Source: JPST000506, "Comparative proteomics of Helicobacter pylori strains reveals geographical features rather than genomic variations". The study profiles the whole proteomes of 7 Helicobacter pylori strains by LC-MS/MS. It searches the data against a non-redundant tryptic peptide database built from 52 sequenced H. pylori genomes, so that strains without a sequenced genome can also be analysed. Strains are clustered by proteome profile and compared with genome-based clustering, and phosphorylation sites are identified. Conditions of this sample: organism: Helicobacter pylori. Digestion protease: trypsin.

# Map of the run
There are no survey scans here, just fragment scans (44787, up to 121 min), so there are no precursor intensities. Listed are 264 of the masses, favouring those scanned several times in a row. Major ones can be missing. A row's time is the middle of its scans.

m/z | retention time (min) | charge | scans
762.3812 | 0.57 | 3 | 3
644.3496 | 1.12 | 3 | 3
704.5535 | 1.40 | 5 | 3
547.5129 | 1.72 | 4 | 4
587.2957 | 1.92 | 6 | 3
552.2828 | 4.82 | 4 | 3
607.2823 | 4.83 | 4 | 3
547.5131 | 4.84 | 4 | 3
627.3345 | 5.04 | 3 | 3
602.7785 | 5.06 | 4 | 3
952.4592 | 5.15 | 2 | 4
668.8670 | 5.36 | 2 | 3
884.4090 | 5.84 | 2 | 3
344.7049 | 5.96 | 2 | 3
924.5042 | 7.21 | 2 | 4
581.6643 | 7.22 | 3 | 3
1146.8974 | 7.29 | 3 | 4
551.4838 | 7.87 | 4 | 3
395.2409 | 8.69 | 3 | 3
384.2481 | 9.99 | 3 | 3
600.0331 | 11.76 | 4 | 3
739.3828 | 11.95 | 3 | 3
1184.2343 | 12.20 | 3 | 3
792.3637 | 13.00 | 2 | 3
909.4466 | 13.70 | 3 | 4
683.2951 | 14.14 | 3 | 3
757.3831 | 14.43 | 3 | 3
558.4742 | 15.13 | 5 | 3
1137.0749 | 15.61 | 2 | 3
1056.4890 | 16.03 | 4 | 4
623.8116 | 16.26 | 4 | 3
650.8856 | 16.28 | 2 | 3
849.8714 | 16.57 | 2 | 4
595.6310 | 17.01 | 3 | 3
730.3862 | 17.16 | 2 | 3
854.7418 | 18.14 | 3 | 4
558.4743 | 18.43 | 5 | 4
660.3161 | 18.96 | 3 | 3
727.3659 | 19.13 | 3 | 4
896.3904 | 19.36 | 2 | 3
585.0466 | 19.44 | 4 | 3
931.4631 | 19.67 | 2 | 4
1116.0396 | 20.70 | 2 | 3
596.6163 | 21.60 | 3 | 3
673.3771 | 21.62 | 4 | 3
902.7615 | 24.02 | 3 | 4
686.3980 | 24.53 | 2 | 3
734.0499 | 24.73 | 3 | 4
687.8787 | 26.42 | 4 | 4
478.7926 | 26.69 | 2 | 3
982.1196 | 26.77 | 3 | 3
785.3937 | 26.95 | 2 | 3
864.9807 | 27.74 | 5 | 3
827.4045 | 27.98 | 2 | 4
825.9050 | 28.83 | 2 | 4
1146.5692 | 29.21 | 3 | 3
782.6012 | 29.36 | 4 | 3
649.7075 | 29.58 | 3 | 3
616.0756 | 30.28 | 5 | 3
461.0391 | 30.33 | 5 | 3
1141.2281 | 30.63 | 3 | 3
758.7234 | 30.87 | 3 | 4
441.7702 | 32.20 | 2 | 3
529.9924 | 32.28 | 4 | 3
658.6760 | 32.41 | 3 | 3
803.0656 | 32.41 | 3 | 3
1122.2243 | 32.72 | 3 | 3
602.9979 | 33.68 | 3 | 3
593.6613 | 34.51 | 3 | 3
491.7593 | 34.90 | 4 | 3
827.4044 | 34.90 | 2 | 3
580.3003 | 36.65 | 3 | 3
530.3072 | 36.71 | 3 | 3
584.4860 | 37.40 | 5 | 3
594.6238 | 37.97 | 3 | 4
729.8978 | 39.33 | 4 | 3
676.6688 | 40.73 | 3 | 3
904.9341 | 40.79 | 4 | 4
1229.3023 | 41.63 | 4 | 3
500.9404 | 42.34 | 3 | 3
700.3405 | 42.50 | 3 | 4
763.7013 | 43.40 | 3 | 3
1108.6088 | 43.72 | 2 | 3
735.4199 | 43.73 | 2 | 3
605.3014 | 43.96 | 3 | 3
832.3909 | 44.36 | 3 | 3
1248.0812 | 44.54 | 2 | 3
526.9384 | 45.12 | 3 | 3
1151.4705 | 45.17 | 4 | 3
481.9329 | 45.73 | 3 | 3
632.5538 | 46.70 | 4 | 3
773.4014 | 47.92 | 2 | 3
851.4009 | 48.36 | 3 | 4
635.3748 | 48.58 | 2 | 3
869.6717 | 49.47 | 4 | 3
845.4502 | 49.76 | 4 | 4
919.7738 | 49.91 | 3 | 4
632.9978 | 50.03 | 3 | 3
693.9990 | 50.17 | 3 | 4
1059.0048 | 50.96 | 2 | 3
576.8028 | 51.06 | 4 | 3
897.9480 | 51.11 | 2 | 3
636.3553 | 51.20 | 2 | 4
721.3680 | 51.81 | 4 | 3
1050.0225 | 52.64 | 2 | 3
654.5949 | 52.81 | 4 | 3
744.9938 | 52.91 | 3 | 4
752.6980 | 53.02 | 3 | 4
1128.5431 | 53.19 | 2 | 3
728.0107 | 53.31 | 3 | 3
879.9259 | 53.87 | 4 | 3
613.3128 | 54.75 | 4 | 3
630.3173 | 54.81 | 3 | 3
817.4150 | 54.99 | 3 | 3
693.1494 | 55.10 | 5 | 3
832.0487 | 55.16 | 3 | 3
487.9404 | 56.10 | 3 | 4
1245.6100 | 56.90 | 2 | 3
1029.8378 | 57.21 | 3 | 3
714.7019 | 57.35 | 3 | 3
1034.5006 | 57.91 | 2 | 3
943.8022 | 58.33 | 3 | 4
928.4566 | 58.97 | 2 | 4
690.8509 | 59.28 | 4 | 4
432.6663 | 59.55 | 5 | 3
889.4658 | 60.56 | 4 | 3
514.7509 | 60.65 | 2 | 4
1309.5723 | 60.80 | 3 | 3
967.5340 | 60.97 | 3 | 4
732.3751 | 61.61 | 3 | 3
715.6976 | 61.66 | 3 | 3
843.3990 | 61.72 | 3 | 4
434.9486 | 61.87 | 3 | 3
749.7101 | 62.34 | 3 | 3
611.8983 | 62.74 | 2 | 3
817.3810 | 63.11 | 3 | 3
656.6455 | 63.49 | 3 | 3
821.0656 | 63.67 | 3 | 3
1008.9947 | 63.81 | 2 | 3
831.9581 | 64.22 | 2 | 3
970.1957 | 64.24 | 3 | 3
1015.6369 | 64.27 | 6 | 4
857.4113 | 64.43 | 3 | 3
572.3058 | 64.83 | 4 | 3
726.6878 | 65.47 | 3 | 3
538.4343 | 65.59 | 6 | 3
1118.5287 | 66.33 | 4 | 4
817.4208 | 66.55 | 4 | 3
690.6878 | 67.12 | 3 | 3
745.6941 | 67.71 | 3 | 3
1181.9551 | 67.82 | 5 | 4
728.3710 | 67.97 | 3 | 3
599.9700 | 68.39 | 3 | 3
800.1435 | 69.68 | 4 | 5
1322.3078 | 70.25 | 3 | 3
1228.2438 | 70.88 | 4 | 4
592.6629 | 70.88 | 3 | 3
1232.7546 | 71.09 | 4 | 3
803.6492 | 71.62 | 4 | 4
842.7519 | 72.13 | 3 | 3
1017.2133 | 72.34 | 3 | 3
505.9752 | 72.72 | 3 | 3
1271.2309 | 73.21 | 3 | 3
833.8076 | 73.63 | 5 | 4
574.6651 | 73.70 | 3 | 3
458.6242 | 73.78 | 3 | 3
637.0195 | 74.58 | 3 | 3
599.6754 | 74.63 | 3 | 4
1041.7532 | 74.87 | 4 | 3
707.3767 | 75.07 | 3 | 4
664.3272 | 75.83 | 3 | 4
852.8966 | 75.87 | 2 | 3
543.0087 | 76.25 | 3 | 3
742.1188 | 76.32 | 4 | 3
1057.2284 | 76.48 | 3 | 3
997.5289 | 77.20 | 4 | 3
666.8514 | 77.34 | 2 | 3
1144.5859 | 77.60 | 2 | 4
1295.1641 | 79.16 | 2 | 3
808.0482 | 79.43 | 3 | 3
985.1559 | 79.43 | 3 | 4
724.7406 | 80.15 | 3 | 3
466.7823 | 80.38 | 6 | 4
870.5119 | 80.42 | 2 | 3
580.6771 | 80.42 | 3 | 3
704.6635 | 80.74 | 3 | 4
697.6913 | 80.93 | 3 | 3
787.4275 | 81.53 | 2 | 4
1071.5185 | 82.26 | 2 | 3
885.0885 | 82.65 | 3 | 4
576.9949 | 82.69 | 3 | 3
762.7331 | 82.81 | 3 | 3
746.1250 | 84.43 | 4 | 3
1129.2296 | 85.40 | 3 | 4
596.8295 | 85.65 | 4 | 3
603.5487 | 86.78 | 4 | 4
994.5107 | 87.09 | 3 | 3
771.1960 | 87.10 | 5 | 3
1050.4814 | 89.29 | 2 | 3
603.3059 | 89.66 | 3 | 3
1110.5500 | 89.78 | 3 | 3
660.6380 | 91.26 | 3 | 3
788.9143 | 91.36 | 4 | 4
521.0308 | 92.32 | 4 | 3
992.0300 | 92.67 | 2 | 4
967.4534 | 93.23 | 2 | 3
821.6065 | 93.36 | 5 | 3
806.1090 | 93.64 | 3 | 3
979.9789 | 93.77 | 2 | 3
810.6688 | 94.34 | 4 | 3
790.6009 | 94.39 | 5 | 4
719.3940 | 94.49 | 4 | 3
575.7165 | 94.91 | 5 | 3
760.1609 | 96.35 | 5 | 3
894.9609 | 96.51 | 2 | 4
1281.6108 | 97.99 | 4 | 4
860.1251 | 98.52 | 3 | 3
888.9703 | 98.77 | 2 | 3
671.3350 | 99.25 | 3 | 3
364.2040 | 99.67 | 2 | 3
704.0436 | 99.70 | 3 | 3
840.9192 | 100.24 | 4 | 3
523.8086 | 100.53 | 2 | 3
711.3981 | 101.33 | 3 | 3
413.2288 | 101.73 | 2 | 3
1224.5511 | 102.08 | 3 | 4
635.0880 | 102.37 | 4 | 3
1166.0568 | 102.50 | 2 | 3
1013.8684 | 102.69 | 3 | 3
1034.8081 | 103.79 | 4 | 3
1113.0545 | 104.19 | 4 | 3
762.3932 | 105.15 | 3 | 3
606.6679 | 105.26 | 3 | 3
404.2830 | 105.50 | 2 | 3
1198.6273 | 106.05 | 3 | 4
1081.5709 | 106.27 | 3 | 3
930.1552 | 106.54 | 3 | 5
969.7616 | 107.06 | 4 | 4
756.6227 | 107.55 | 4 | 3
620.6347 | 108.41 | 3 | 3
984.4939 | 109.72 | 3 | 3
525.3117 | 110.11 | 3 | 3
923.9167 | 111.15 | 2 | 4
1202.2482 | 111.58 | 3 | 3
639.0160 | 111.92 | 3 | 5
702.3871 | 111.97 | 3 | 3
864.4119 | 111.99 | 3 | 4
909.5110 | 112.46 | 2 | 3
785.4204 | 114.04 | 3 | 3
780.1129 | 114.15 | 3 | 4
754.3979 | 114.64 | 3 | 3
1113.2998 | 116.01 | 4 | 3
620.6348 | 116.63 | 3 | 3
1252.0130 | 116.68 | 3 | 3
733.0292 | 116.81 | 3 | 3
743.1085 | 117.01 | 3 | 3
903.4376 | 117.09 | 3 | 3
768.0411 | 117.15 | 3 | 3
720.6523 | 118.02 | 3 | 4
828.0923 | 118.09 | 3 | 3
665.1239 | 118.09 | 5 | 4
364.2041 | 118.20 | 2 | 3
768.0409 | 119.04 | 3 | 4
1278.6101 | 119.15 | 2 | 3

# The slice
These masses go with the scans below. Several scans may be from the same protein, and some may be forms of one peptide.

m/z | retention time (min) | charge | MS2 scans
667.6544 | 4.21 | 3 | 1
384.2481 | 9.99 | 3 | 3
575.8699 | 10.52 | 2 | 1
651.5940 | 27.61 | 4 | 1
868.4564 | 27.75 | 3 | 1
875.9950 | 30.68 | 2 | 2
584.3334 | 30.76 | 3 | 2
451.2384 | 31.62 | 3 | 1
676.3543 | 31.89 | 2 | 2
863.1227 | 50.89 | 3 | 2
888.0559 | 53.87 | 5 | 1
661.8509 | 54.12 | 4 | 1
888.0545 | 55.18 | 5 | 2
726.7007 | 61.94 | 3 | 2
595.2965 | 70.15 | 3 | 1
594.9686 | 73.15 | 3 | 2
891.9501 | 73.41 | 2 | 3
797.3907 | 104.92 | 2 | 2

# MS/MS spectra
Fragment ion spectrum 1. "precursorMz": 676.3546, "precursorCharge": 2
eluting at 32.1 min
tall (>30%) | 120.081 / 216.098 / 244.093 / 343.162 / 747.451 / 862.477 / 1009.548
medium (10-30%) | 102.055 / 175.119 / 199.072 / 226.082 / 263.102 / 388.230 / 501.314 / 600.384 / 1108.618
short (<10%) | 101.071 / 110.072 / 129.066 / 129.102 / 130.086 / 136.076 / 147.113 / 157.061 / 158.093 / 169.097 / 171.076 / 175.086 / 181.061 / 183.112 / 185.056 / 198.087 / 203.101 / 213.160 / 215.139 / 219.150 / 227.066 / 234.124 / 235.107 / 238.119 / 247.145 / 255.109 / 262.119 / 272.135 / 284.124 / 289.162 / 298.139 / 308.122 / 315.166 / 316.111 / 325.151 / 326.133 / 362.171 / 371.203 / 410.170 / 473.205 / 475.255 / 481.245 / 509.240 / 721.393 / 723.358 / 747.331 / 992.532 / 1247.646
Likeliest peptide: NEVFDFVIVNR, probability 99%
Fragment ions: 244.09 b(2), 1009.55 y(8), 343.16 b(3), 216.10 a(2), 120.08 immonium F, 862.48 y(7), 747.45 y(6), 226.08 b(2)-H2O, 501.31 y(4), 1108.62 y(9), 102.06 immonium E, 600.38 y(5), 175.12 y(1), 388.23 y(3), 263.10 FD internal, 289.16 y(2), 326.13 b(3)-NH3, 509.24 VFDF internal, 219.15 VF-CO internal, 362.17 VFD internal, 410.17 FDF internal, 272.14 y(2)-NH3, 325.15 b(3)-H2O, 247.15 VF internal, 371.20 y(3)-NH3, 227.07 b(2)-NH3, 235.11 FD-CO internal, 473.21 b(4)-NH3, 158.09 y(1)-NH3, 213.16 VI internal, 475.26 DFVI internal, 315.17 a(3)

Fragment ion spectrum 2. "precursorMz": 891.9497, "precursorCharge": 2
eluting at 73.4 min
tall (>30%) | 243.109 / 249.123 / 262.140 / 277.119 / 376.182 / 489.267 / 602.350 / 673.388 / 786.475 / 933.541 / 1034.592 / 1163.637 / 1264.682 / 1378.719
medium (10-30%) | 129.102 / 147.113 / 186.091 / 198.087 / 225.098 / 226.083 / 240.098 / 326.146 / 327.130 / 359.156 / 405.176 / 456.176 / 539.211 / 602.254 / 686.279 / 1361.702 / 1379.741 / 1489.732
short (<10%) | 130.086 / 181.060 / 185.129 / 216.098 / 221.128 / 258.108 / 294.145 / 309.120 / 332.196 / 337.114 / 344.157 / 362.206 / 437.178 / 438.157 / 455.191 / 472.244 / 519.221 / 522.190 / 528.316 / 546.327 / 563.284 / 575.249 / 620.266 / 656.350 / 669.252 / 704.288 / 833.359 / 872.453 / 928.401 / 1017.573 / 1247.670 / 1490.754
Likeliest peptide: FEQNTETFLALLNDK, probability 99%
Fragment ions: 673.39 y(6), 489.27 y(4), 249.12 a(2), 376.18 y(3), 602.35 y(5), 1034.59 y(9), 1163.64 y(10), 277.12 b(2), 786.48 y(7), 1264.68 y(11), 933.54 y(8), 262.14 y(2), 1378.72 y(12), 243.11 QN internal, 1379.74 y(12) 13C, 405.18 b(3), 359.16 y(3)-NH3, 147.11 y(1), 240.10 EQ-H2O internal, 1361.70 y(12)-NH3, 129.10 y(1)-H2O, 198.09 NT-H2O internal, 326.15 QNT-H2O internal, 602.25 b(5)-H2O, 216.10 NT internal, 258.11 EQ internal, 620.27 b(5), 185.13 LA internal, 130.09 y(1)-NH3, 332.20 FLA internal, 472.24 y(4)-NH3, 519.22 b(4), 1017.57 y(9)-NH3, 362.21 TFL internal, 344.16 QNT internal

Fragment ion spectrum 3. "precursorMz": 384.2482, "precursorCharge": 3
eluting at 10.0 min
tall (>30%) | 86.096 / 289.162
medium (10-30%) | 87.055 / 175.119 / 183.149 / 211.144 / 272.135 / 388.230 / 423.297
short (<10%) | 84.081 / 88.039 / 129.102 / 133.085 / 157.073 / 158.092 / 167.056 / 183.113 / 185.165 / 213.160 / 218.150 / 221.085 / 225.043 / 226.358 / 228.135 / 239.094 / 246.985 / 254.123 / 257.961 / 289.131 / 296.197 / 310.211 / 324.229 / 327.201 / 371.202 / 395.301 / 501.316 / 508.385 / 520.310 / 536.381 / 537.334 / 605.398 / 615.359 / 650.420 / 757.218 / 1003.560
Likeliest peptide: LPIVLNLVNR, probability 99%
Fragment ions: 86.10 immonium L/I, 289.16 y(2), 388.23 y(3), 423.30 b(4), 211.14 b(2), 183.15 a(2), 87.06 immonium N, 272.14 y(2)-NH3, 175.12 y(1), 310.21 PIV internal, 501.32 y(4), 324.23 b(3), 395.30 a(4), 650.42 b(6), 185.17 IV-CO internal, 536.38 b(5), 213.16 IV internal, 158.09 y(1)-NH3, 371.20 y(3)-NH3, 228.14 LN internal, 508.39 a(5), 615.36 y(5), 537.33 PIVLN internal, 327.20 VLN internal

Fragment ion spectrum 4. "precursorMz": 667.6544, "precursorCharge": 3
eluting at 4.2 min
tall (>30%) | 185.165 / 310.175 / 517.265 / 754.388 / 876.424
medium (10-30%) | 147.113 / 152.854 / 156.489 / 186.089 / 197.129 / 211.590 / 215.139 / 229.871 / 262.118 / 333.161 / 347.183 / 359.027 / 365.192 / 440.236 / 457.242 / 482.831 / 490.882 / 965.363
Likeliest peptide: NLHFLENQESFNAFYK, probability 90%
Fragment ions: 876.42 y(7), 754.39 b(6), 310.18 y(2), 365.19 b(3), 457.24 y(3), 147.11 y(1), 333.16 FNA internal, 347.18 b(3)-H2O, 262.12 FN internal, 186.09 NA internal

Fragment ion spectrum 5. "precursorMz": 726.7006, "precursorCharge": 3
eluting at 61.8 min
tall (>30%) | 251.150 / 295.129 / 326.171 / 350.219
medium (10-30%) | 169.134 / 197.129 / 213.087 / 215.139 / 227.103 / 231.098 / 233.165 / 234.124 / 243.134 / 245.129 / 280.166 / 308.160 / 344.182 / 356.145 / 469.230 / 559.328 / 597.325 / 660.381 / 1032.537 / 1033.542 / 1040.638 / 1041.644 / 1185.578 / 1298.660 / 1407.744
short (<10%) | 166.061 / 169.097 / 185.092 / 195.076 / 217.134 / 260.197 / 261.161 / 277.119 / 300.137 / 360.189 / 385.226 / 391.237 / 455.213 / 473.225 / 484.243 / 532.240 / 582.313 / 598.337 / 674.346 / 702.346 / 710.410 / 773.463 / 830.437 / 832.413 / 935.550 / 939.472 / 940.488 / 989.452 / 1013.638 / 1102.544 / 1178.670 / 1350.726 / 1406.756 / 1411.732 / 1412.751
Likeliest peptide: ETLEPVYGDGIKPEEIIFE, probability 90%
Fragment ions: 295.13 y(2), 326.17 b(3)-H2O, 213.09 b(2)-H2O, 356.15 PEE internal, 469.23 PEEI internal, 231.10 b(2), 344.18 b(3), 473.23 b(4), 532.24 PVYGD internal, 455.21 b(4)-H2O, 484.24 KPEE internal, 360.19 PVY internal, 277.12 y(2)-H2O, 832.41 b(7), 582.31 PEEII internal

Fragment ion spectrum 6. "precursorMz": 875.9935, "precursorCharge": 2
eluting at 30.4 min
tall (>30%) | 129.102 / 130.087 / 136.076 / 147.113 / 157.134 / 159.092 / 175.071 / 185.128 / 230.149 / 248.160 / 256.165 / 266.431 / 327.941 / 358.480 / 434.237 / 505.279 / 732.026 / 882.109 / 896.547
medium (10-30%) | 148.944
Likeliest peptide: AIALAHDNTLLLAWTK, probability 90%
Fragment ions: 256.17 b(3), 159.09 immonium W, 185.13 b(2), 434.24 y(3), 248.16 y(2), 505.28 y(4), 147.11 y(1), 157.13 a(2), 129.10 y(1)-H2O, 230.15 y(2)-H2O, 130.09 y(1)-NH3

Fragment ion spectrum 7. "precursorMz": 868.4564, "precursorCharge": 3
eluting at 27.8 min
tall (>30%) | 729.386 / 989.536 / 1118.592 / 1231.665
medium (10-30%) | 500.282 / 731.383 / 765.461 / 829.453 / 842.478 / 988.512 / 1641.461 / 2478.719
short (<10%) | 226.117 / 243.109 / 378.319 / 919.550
Likeliest peptide: RM[Oxidation]ALDLLGDENKIEFIPVEASAR, probability 90%
Fragment ions: 729.39 y(7), 1118.59 y(10), 1231.67 y(11), 989.54 y(9), 842.48 y(8), 829.45 b(7), 765.46 b(7)-CH4SO

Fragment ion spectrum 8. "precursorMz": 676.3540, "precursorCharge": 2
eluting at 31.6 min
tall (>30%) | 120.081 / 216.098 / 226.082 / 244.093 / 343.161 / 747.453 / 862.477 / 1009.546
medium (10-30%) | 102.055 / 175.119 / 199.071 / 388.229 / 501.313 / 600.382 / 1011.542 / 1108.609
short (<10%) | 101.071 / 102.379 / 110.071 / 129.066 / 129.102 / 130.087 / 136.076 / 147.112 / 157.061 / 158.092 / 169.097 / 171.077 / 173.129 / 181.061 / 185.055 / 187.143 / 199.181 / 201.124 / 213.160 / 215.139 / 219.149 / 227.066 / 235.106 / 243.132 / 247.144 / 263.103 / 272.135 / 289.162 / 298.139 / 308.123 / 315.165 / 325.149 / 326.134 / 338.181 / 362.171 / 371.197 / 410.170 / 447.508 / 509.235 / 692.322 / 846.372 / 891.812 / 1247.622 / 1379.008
The same precursor as scan 1. The peaks in common include scan 1's y(2), y(3), y(4), y(5), y(6), y(7), y(8) and y(9).
Likeliest peptide: NEVFDFVIVNR, probability 99%
Fragment ions: 244.09 b(2), 1009.55 y(8), 343.16 b(3), 120.08 immonium F, 216.10 a(2), 862.48 y(7), 747.45 y(6), 226.08 b(2)-H2O, 1108.61 y(9), 501.31 y(4), 102.06 immonium E, 600.38 y(5), 175.12 y(1), 388.23 y(3), 289.16 y(2), 362.17 VFD internal, 263.10 FD internal, 326.13 b(3)-NH3, 219.15 VF-CO internal, 158.09 y(1)-NH3, 272.14 y(2)-NH3, 509.24 VFDF internal, 247.14 VF internal, 235.11 FD-CO internal, 410.17 FDF internal, 227.07 b(2)-NH3, 325.15 b(3)-H2O, 315.17 a(3), 213.16 VI internal

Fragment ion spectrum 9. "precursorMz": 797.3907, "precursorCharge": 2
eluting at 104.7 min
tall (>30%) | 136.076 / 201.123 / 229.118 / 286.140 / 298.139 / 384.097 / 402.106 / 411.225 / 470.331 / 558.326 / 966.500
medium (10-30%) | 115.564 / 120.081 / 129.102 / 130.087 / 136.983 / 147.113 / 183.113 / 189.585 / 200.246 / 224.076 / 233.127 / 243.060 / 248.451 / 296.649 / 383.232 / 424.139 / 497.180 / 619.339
Likeliest peptide: unknown

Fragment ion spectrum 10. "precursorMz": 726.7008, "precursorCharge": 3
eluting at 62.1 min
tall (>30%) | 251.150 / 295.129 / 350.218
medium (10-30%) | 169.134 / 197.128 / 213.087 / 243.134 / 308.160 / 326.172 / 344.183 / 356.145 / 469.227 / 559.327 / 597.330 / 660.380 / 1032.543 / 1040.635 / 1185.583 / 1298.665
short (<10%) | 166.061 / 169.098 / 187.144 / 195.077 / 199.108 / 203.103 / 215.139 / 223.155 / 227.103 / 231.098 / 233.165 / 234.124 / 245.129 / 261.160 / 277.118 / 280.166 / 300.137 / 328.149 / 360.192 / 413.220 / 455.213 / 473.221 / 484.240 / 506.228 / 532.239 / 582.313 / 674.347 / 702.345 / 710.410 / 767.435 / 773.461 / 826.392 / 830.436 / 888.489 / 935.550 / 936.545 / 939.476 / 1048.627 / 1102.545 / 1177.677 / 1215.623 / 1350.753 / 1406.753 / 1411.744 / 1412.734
Same precursor as scan 5 and at about the same time. The peaks in common include that scan's b(2), b(3), b(4) and y(2).
Likeliest peptide: ETLEPVYGDGIKPEEIIFE, probability 90%
Fragment ions: 295.13 y(2), 326.17 b(3)-H2O, 356.15 PEE internal, 213.09 b(2)-H2O, 344.18 b(3), 469.23 PEEI internal, 231.10 b(2), 360.19 PVY internal, 473.22 b(4), 455.21 b(4)-H2O, 532.24 PVYGD internal, 582.31 PEEII internal, 277.12 y(2)-H2O, 484.24 KPEE internal, 203.10 a(2)

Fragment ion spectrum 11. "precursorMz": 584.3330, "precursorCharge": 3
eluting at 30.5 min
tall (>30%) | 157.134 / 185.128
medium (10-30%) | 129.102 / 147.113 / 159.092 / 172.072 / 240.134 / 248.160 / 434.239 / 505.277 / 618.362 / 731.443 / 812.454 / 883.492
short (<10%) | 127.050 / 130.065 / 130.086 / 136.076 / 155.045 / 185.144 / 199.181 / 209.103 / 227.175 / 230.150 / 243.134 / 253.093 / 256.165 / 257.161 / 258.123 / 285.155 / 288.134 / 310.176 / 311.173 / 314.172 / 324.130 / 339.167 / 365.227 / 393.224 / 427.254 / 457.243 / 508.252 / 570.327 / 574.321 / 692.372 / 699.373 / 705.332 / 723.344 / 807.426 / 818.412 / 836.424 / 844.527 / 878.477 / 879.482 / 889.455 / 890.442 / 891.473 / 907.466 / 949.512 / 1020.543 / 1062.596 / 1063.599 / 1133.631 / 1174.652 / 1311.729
Same neutral mass as scan 6, in a different charge state and at about the same time. The peaks in common include that scan's b(2), b(3), y(1), y(2), y(3) and y(4).
Likeliest peptide: AIALAHDNTLLLAWTK, probability 99%
Fragment ions: 157.13 a(2), 185.13 b(2), 248.16 y(2), 159.09 immonium W, 505.28 y(4), 618.36 y(5), 731.44 y(6), 434.24 y(3), 147.11 y(1), 129.10 y(1)-H2O, 907.47 b(9), 256.17 b(3), 130.09 y(1)-NH3, 209.10 AH internal, 1133.63 b(11), 199.18 LL-CO internal, 889.46 b(9)-H2O, 253.09 HD internal, 1020.54 b(10), 1174.65 y(10), 230.15 y(2)-H2O, 890.44 b(9)-NH3, 227.18 LL internal, 844.53 y(7), 258.12 AW internal, 393.22 ALAH internal, 288.13 WT internal, 692.37 b(7), 324.13 AHD internal

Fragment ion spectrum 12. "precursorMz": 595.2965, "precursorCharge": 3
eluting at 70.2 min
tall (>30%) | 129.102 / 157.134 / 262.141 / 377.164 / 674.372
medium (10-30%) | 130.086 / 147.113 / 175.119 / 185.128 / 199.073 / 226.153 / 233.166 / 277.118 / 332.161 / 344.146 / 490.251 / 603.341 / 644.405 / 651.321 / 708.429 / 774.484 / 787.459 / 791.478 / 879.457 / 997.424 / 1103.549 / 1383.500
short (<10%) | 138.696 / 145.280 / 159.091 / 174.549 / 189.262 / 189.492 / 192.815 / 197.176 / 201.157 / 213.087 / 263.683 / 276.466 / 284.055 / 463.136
Compared with scan 2, the neutral mass is about 0.98 Da heavier. The peaks in common include scan 2's b(2), y(1) and y(2). Shifted by that mass: that scan's y(3) to 377.16, y(4) to 490.25, y(5) to 603.34, y(6) to 674.37, y(7) to 787.46.
Likeliest peptide: FEQNTETFLALLN[Deamidated]DK, probability 99%
Fragment ions: 262.14 y(2), 377.16 y(3), 129.10 y(1)-H2O, 674.37 y(6), 157.13 LA-CO internal, 787.46 y(7), 490.25 y(4), 147.11 y(1), 603.34 y(5), 277.12 b(2), 997.42 b(8), 185.13 LA internal, 344.15 LN[Deamidated]D internal, 130.09 y(1)-NH3

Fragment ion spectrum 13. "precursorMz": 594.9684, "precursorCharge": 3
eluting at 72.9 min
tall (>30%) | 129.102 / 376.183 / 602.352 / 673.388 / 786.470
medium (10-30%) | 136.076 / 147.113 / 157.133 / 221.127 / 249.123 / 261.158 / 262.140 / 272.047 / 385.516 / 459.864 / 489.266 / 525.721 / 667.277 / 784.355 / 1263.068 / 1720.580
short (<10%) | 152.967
The same neutral mass as scan 2, at another charge. Recurring here: scan 2's y(1), y(2), y(3), y(4), y(5), y(6) and y(7).
Likeliest peptide: FEQNTETFLALLNDK, probability 99%
Fragment ions: 673.39 y(6), 602.35 y(5), 376.18 y(3), 129.10 y(1)-H2O, 786.47 y(7), 262.14 y(2), 489.27 y(4), 249.12 a(2), 147.11 y(1), 261.16 FL internal

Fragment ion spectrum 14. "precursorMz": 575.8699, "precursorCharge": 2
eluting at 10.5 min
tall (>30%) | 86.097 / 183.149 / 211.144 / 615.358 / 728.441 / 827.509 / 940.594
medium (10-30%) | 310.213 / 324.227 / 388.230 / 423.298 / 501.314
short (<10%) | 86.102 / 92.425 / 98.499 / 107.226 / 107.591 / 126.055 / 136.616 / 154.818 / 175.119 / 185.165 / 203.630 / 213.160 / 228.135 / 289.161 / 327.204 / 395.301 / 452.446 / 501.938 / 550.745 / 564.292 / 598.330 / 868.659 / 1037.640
Same neutral mass as scan 3, at another charge. Recurring here: that scan's b(2), b(3), b(4), y(1), y(2), y(3), y(4) and y(5).
Likeliest peptide: LPIVLNLVNR, probability 99%
Fragment ions: 211.14 b(2), 183.15 a(2), 827.51 y(7), 86.10 immonium L/I, 728.44 y(6), 615.36 y(5), 940.59 y(8), 310.21 PIV internal, 324.23 b(3), 423.30 b(4), 501.31 y(4), 388.23 y(3), 1037.64 y(9), 395.30 a(4), 175.12 y(1), 185.17 IV-CO internal, 213.16 IV internal, 289.16 y(2), 598.33 y(5)-NH3, 228.14 LN internal, 327.20 VLN internal

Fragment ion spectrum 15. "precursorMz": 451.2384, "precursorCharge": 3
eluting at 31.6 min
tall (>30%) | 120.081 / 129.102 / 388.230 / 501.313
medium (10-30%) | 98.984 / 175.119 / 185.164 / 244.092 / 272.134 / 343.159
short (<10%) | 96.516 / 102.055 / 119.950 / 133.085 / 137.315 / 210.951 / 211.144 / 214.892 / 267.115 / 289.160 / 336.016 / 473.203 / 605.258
The same neutral mass as scan 8, in a different charge state and at about the same time. The peaks in common include scan 8's b(2), b(3), y(1), y(2), y(3) and y(4).
Likeliest peptide: NEVFDFVIVNR, probability 99%
Fragment ions: 120.08 immonium F, 501.31 y(4), 388.23 y(3), 175.12 y(1), 244.09 b(2), 343.16 b(3), 272.13 y(2)-NH3, 289.16 y(2), 473.20 b(4)-NH3, 102.06 immonium E, 605.26 b(5)

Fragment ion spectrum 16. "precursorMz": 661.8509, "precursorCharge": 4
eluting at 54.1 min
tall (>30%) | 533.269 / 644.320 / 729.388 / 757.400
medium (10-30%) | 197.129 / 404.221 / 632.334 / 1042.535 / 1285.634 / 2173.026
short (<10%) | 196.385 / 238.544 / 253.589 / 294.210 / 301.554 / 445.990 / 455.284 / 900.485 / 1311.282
Likeliest peptide: [Carbamidomethyl]-RMALDLLGDENKIEFIPVEASAR, probability 30%
Fragment ions: 729.39 y(7), 533.27 y(5), 644.32 b(5), 757.40 b(6), 632.33 y(6), 197.13 PV internal, 1285.63 b(11), 1042.54 b(9), 404.22 y(4), 455.28 LDLL internal

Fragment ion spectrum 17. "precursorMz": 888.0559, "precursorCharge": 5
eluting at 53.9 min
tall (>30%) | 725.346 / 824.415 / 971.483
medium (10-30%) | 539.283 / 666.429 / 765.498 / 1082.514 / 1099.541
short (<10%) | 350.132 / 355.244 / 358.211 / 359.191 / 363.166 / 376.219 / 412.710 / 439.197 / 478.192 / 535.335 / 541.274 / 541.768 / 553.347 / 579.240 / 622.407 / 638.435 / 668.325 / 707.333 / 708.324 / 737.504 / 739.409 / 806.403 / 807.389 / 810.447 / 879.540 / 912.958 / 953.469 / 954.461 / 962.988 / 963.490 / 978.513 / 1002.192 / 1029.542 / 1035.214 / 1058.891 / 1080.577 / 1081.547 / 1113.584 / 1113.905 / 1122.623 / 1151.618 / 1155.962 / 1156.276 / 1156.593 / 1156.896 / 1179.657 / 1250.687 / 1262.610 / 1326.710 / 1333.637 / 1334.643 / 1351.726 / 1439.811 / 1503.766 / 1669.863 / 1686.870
Likeliest peptide: VRVPTIVNQDGFLC[Carbamidomethyl]SHTVQNVRPLSDAVAYQFVGEYQTK, probability 99%
Fragment ions: 725.35 y(6), 971.48 y(8), 824.42 y(7), 539.28 y(4), 666.43 b(6), 1082.51 y(9)-NH3, 765.50 b(7), 1099.54 y(9), 1058.89 b(29)(3+), 668.33 y(5), 1122.62 b(10), 1262.61 y(10), 1035.21 b(28)(3+), 376.22 y(3), 1002.19 b(27)(3+), 359.19 y(3)-NH3, 707.33 y(6)-H2O, 363.17 AYQ internal, 879.54 b(8), 553.35 b(5), 638.44 a(6), 358.21 y(3)-H2O, 1081.55 y(9)-H2O, 1179.66 b(11), 541.27 y(9)-H2O(2+), 1334.64 y(11) 13C, 355.24 b(3), 954.46 y(8)-NH3, 1333.64 y(11), 737.50 a(7), 350.13 GEY internal, 708.32 y(6)-NH3, 439.20 YQF internal, 806.40 y(7)-H2O, 963.49 b(17)(2+) 13C, 1326.71 b(12), 1669.86 b(15)-NH3, 978.51 b(26)(3+), 535.34 b(5)-H2O, 541.77 y(9)-NH3(2+), 1439.81 b(13), 807.39 y(7)-NH3, 478.19 GEYQ internal, 953.47 y(8)-H2O, 1503.77 y(13), 962.99 b(17)(2+), 1686.87 b(15), 412.71 y(7)(2+)

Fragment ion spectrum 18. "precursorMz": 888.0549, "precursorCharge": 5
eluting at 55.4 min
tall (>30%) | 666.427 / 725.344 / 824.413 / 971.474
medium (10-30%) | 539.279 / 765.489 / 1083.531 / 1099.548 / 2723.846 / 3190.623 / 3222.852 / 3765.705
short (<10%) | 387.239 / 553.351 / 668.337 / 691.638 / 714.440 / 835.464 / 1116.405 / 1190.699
Same precursor as scan 17, but 2 min later. Recurring here: that scan's b(6), b(7), y(4), y(5), y(6), y(7), y(8) and y(9).
Likeliest peptide: VRVPTIVNQDGFLC[Carbamidomethyl]SHTVQNVRPLSDAVAYQFVGEYQTK, probability 60%
Fragment ions: 725.34 y(6), 971.47 y(8), 824.41 y(7), 666.43 b(6), 765.49 b(7), 539.28 y(4), 1099.55 y(9), 668.34 y(5), 553.35 b(5)

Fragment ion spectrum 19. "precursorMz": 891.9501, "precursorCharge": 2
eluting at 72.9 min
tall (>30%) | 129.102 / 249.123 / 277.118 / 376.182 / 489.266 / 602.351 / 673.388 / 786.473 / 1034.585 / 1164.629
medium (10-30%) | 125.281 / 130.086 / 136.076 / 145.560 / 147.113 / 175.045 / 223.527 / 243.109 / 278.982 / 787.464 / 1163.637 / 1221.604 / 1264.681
The same precursor as scan 2. Shared peaks include scan 2's y(3), y(4), y(5), y(6), y(7), y(9), y(10) and y(11).
Likeliest peptide: FEQNTETFLALLNDK, probability 99%
Fragment ions: 249.12 a(2), 376.18 y(3), 1034.59 y(9), 489.27 y(4), 129.10 y(1)-H2O, 786.47 y(7), 1164.63 y(10) 13C, 673.39 y(6), 602.35 y(5), 277.12 b(2), 1264.68 y(11), 787.46 y(7) 13C, 1163.64 y(10), 243.11 QN internal, 147.11 y(1), 130.09 y(1)-NH3

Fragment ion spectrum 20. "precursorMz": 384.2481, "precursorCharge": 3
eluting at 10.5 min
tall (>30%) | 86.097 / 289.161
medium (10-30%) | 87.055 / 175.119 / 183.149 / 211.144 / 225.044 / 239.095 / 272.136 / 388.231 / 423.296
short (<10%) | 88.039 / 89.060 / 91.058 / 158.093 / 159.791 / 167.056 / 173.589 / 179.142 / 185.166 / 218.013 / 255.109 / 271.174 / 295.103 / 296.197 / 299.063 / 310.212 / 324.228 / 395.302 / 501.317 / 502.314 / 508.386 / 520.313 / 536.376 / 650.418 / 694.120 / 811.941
The same precursor as scan 3. Shared peaks include scan 3's b(3), b(4), b(5), b(6), y(1), y(2), y(3) and y(4).
Likeliest peptide: LPIVLNLVNR, probability 99%
Fragment ions: 86.10 immonium L/I, 289.16 y(2), 388.23 y(3), 211.14 b(2), 183.15 a(2), 423.30 b(4), 175.12 y(1), 272.14 y(2)-NH3, 87.06 immonium N, 310.21 PIV internal, 324.23 b(3), 395.30 a(4), 501.32 y(4), 536.38 b(5), 508.39 a(5), 650.42 b(6), 502.31 y(4) 13C, 158.09 y(1)-NH3

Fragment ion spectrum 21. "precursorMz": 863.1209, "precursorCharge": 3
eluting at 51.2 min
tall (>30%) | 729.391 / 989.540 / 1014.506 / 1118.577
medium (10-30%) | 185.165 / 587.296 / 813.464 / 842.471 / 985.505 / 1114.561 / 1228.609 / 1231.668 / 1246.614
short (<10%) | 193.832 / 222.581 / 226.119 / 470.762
Against scan 7, this peptide measures about 16.01 Da lighter. Shared peaks include that scan's y(7), y(8), y(9), y(10) and y(11). Moved by the same mass: scan 7's b(7) to 813.46.
Likeliest peptide: RMALDLLGDENKIEFIPVEASAR, probability 90%
Fragment ions: 729.39 y(7), 1118.58 y(10), 989.54 y(9), 1228.61 b(11), 587.30 b(5), 1231.67 y(11), 813.46 b(7), 842.47 y(8), 1114.56 b(10), 985.51 b(9)

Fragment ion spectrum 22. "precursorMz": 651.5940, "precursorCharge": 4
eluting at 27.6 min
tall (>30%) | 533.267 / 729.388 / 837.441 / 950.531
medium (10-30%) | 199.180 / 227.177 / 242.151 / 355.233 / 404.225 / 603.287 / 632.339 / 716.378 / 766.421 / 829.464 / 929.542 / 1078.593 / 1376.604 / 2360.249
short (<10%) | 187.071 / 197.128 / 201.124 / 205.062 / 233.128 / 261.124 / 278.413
Against scan 21, the neutral mass is about 16.01 Da heavier. The peaks in common include scan 21's y(7). Moved by the same mass: scan 21's b(5) to 603.29, b(7) to 829.46.
Likeliest peptide: RM[Oxidation]ALDLLGDENKIEFIPVEASAR, probability 90%
Fragment ions: 729.39 y(7), 533.27 y(5), 829.46 b(7), 632.34 y(6), 716.38 b(6), 199.18 LL-CO internal, 603.29 b(5), 404.23 y(4), 227.18 LL internal, 197.13 PV internal

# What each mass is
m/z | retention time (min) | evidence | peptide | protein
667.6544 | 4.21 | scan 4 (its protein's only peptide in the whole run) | NLHFLENQESFNAFYK | site-specific DNA-methyltransferase (adenine-specific) (A0A438XPA3) (rests on one peptide)
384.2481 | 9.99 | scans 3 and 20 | LPIVLNLVNR | 2-oxoacid:ferredoxin oxidoreductase subunit alpha (A0A293SDE7)
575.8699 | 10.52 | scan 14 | LPIVLNLVNR | 2-oxoacid:ferredoxin oxidoreductase subunit alpha (A0A293SDE7)
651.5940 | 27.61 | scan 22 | RM[Oxidation]ALDLLGDENKIEFIPVEASAR | Transporter substrate-binding domain-containing protein (A0AAE7TR87)
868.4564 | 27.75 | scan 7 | RM[Oxidation]ALDLLGDENKIEFIPVEASAR | Transporter substrate-binding domain-containing protein (A0AAE7TR87)
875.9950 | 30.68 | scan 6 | AIALAHDNTLLLAWTK | Transporter substrate-binding domain-containing protein (A0AAE7TR87)
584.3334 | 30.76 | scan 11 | AIALAHDNTLLLAWTK | Transporter substrate-binding domain-containing protein (A0AAE7TR87)
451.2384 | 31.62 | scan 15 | NEVFDFVIVNR | Cag pathogenicity island protein (Q75X70)
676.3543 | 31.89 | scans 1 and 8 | NEVFDFVIVNR | Cag pathogenicity island protein (Q75X70)
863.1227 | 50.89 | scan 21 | RMALDLLGDENKIEFIPVEASAR | Transporter substrate-binding domain-containing protein (A0AAE7TR87)
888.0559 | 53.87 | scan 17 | VRVPTIVNQDGFLC[Carbamidomethyl]SHTVQNVRPLSDAVAYQFVGEYQTK | 2-oxoacid:ferredoxin oxidoreductase subunit alpha (A0A293SDE7)
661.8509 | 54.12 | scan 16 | [Carbamidomethyl]-RMALDLLGDENKIEFIPVEASAR (only a guess) | Transporter substrate-binding domain-containing protein (A0AAE7TR87), if the peptide is right
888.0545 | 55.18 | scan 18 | VRVPTIVNQDGFLC[Carbamidomethyl]SHTVQNVRPLSDAVAYQFVGEYQTK (uncertain) | 2-oxoacid:ferredoxin oxidoreductase subunit alpha (A0A293SDE7), if the peptide is right
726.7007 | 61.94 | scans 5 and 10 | ETLEPVYGDGIKPEEIIFE | Transporter substrate-binding domain-containing protein (A0AAE7TR87)
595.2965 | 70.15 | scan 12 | FEQNTETFLALLN[Deamidated]DK | Transporter substrate-binding domain-containing protein (A0AAE7TR87) (or a close relative)
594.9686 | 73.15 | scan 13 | FEQNTETFLALLNDK | Transporter substrate-binding domain-containing protein (A0AAE7TR87) (or a close relative)
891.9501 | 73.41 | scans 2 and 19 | FEQNTETFLALLNDK | Transporter substrate-binding domain-containing protein (A0AAE7TR87) (or a close relative)
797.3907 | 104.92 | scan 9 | not assigned | -

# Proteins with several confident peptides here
- Scans 2, 5, 6, 7, 10, 11, 12, 13, 19, 21 and 22: 4 peptides of Transporter substrate-binding domain-containing protein (HG562_05710, A0AAE7TR87). These scans cover residues 74-96, 177-207 and 259-277 of its 277 residues. 1 of the peptides could also come from a close relative. Scan 16 may belong here too.
- Scans 3, 14, 17 and 20: 2 peptides of 2-oxoacid:ferredoxin oxidoreductase subunit alpha (RGC53_05220, A0A293SDE7). These scans cover residues 106-115 and 165-203 of its 407 residues. Scan 18 may belong here too.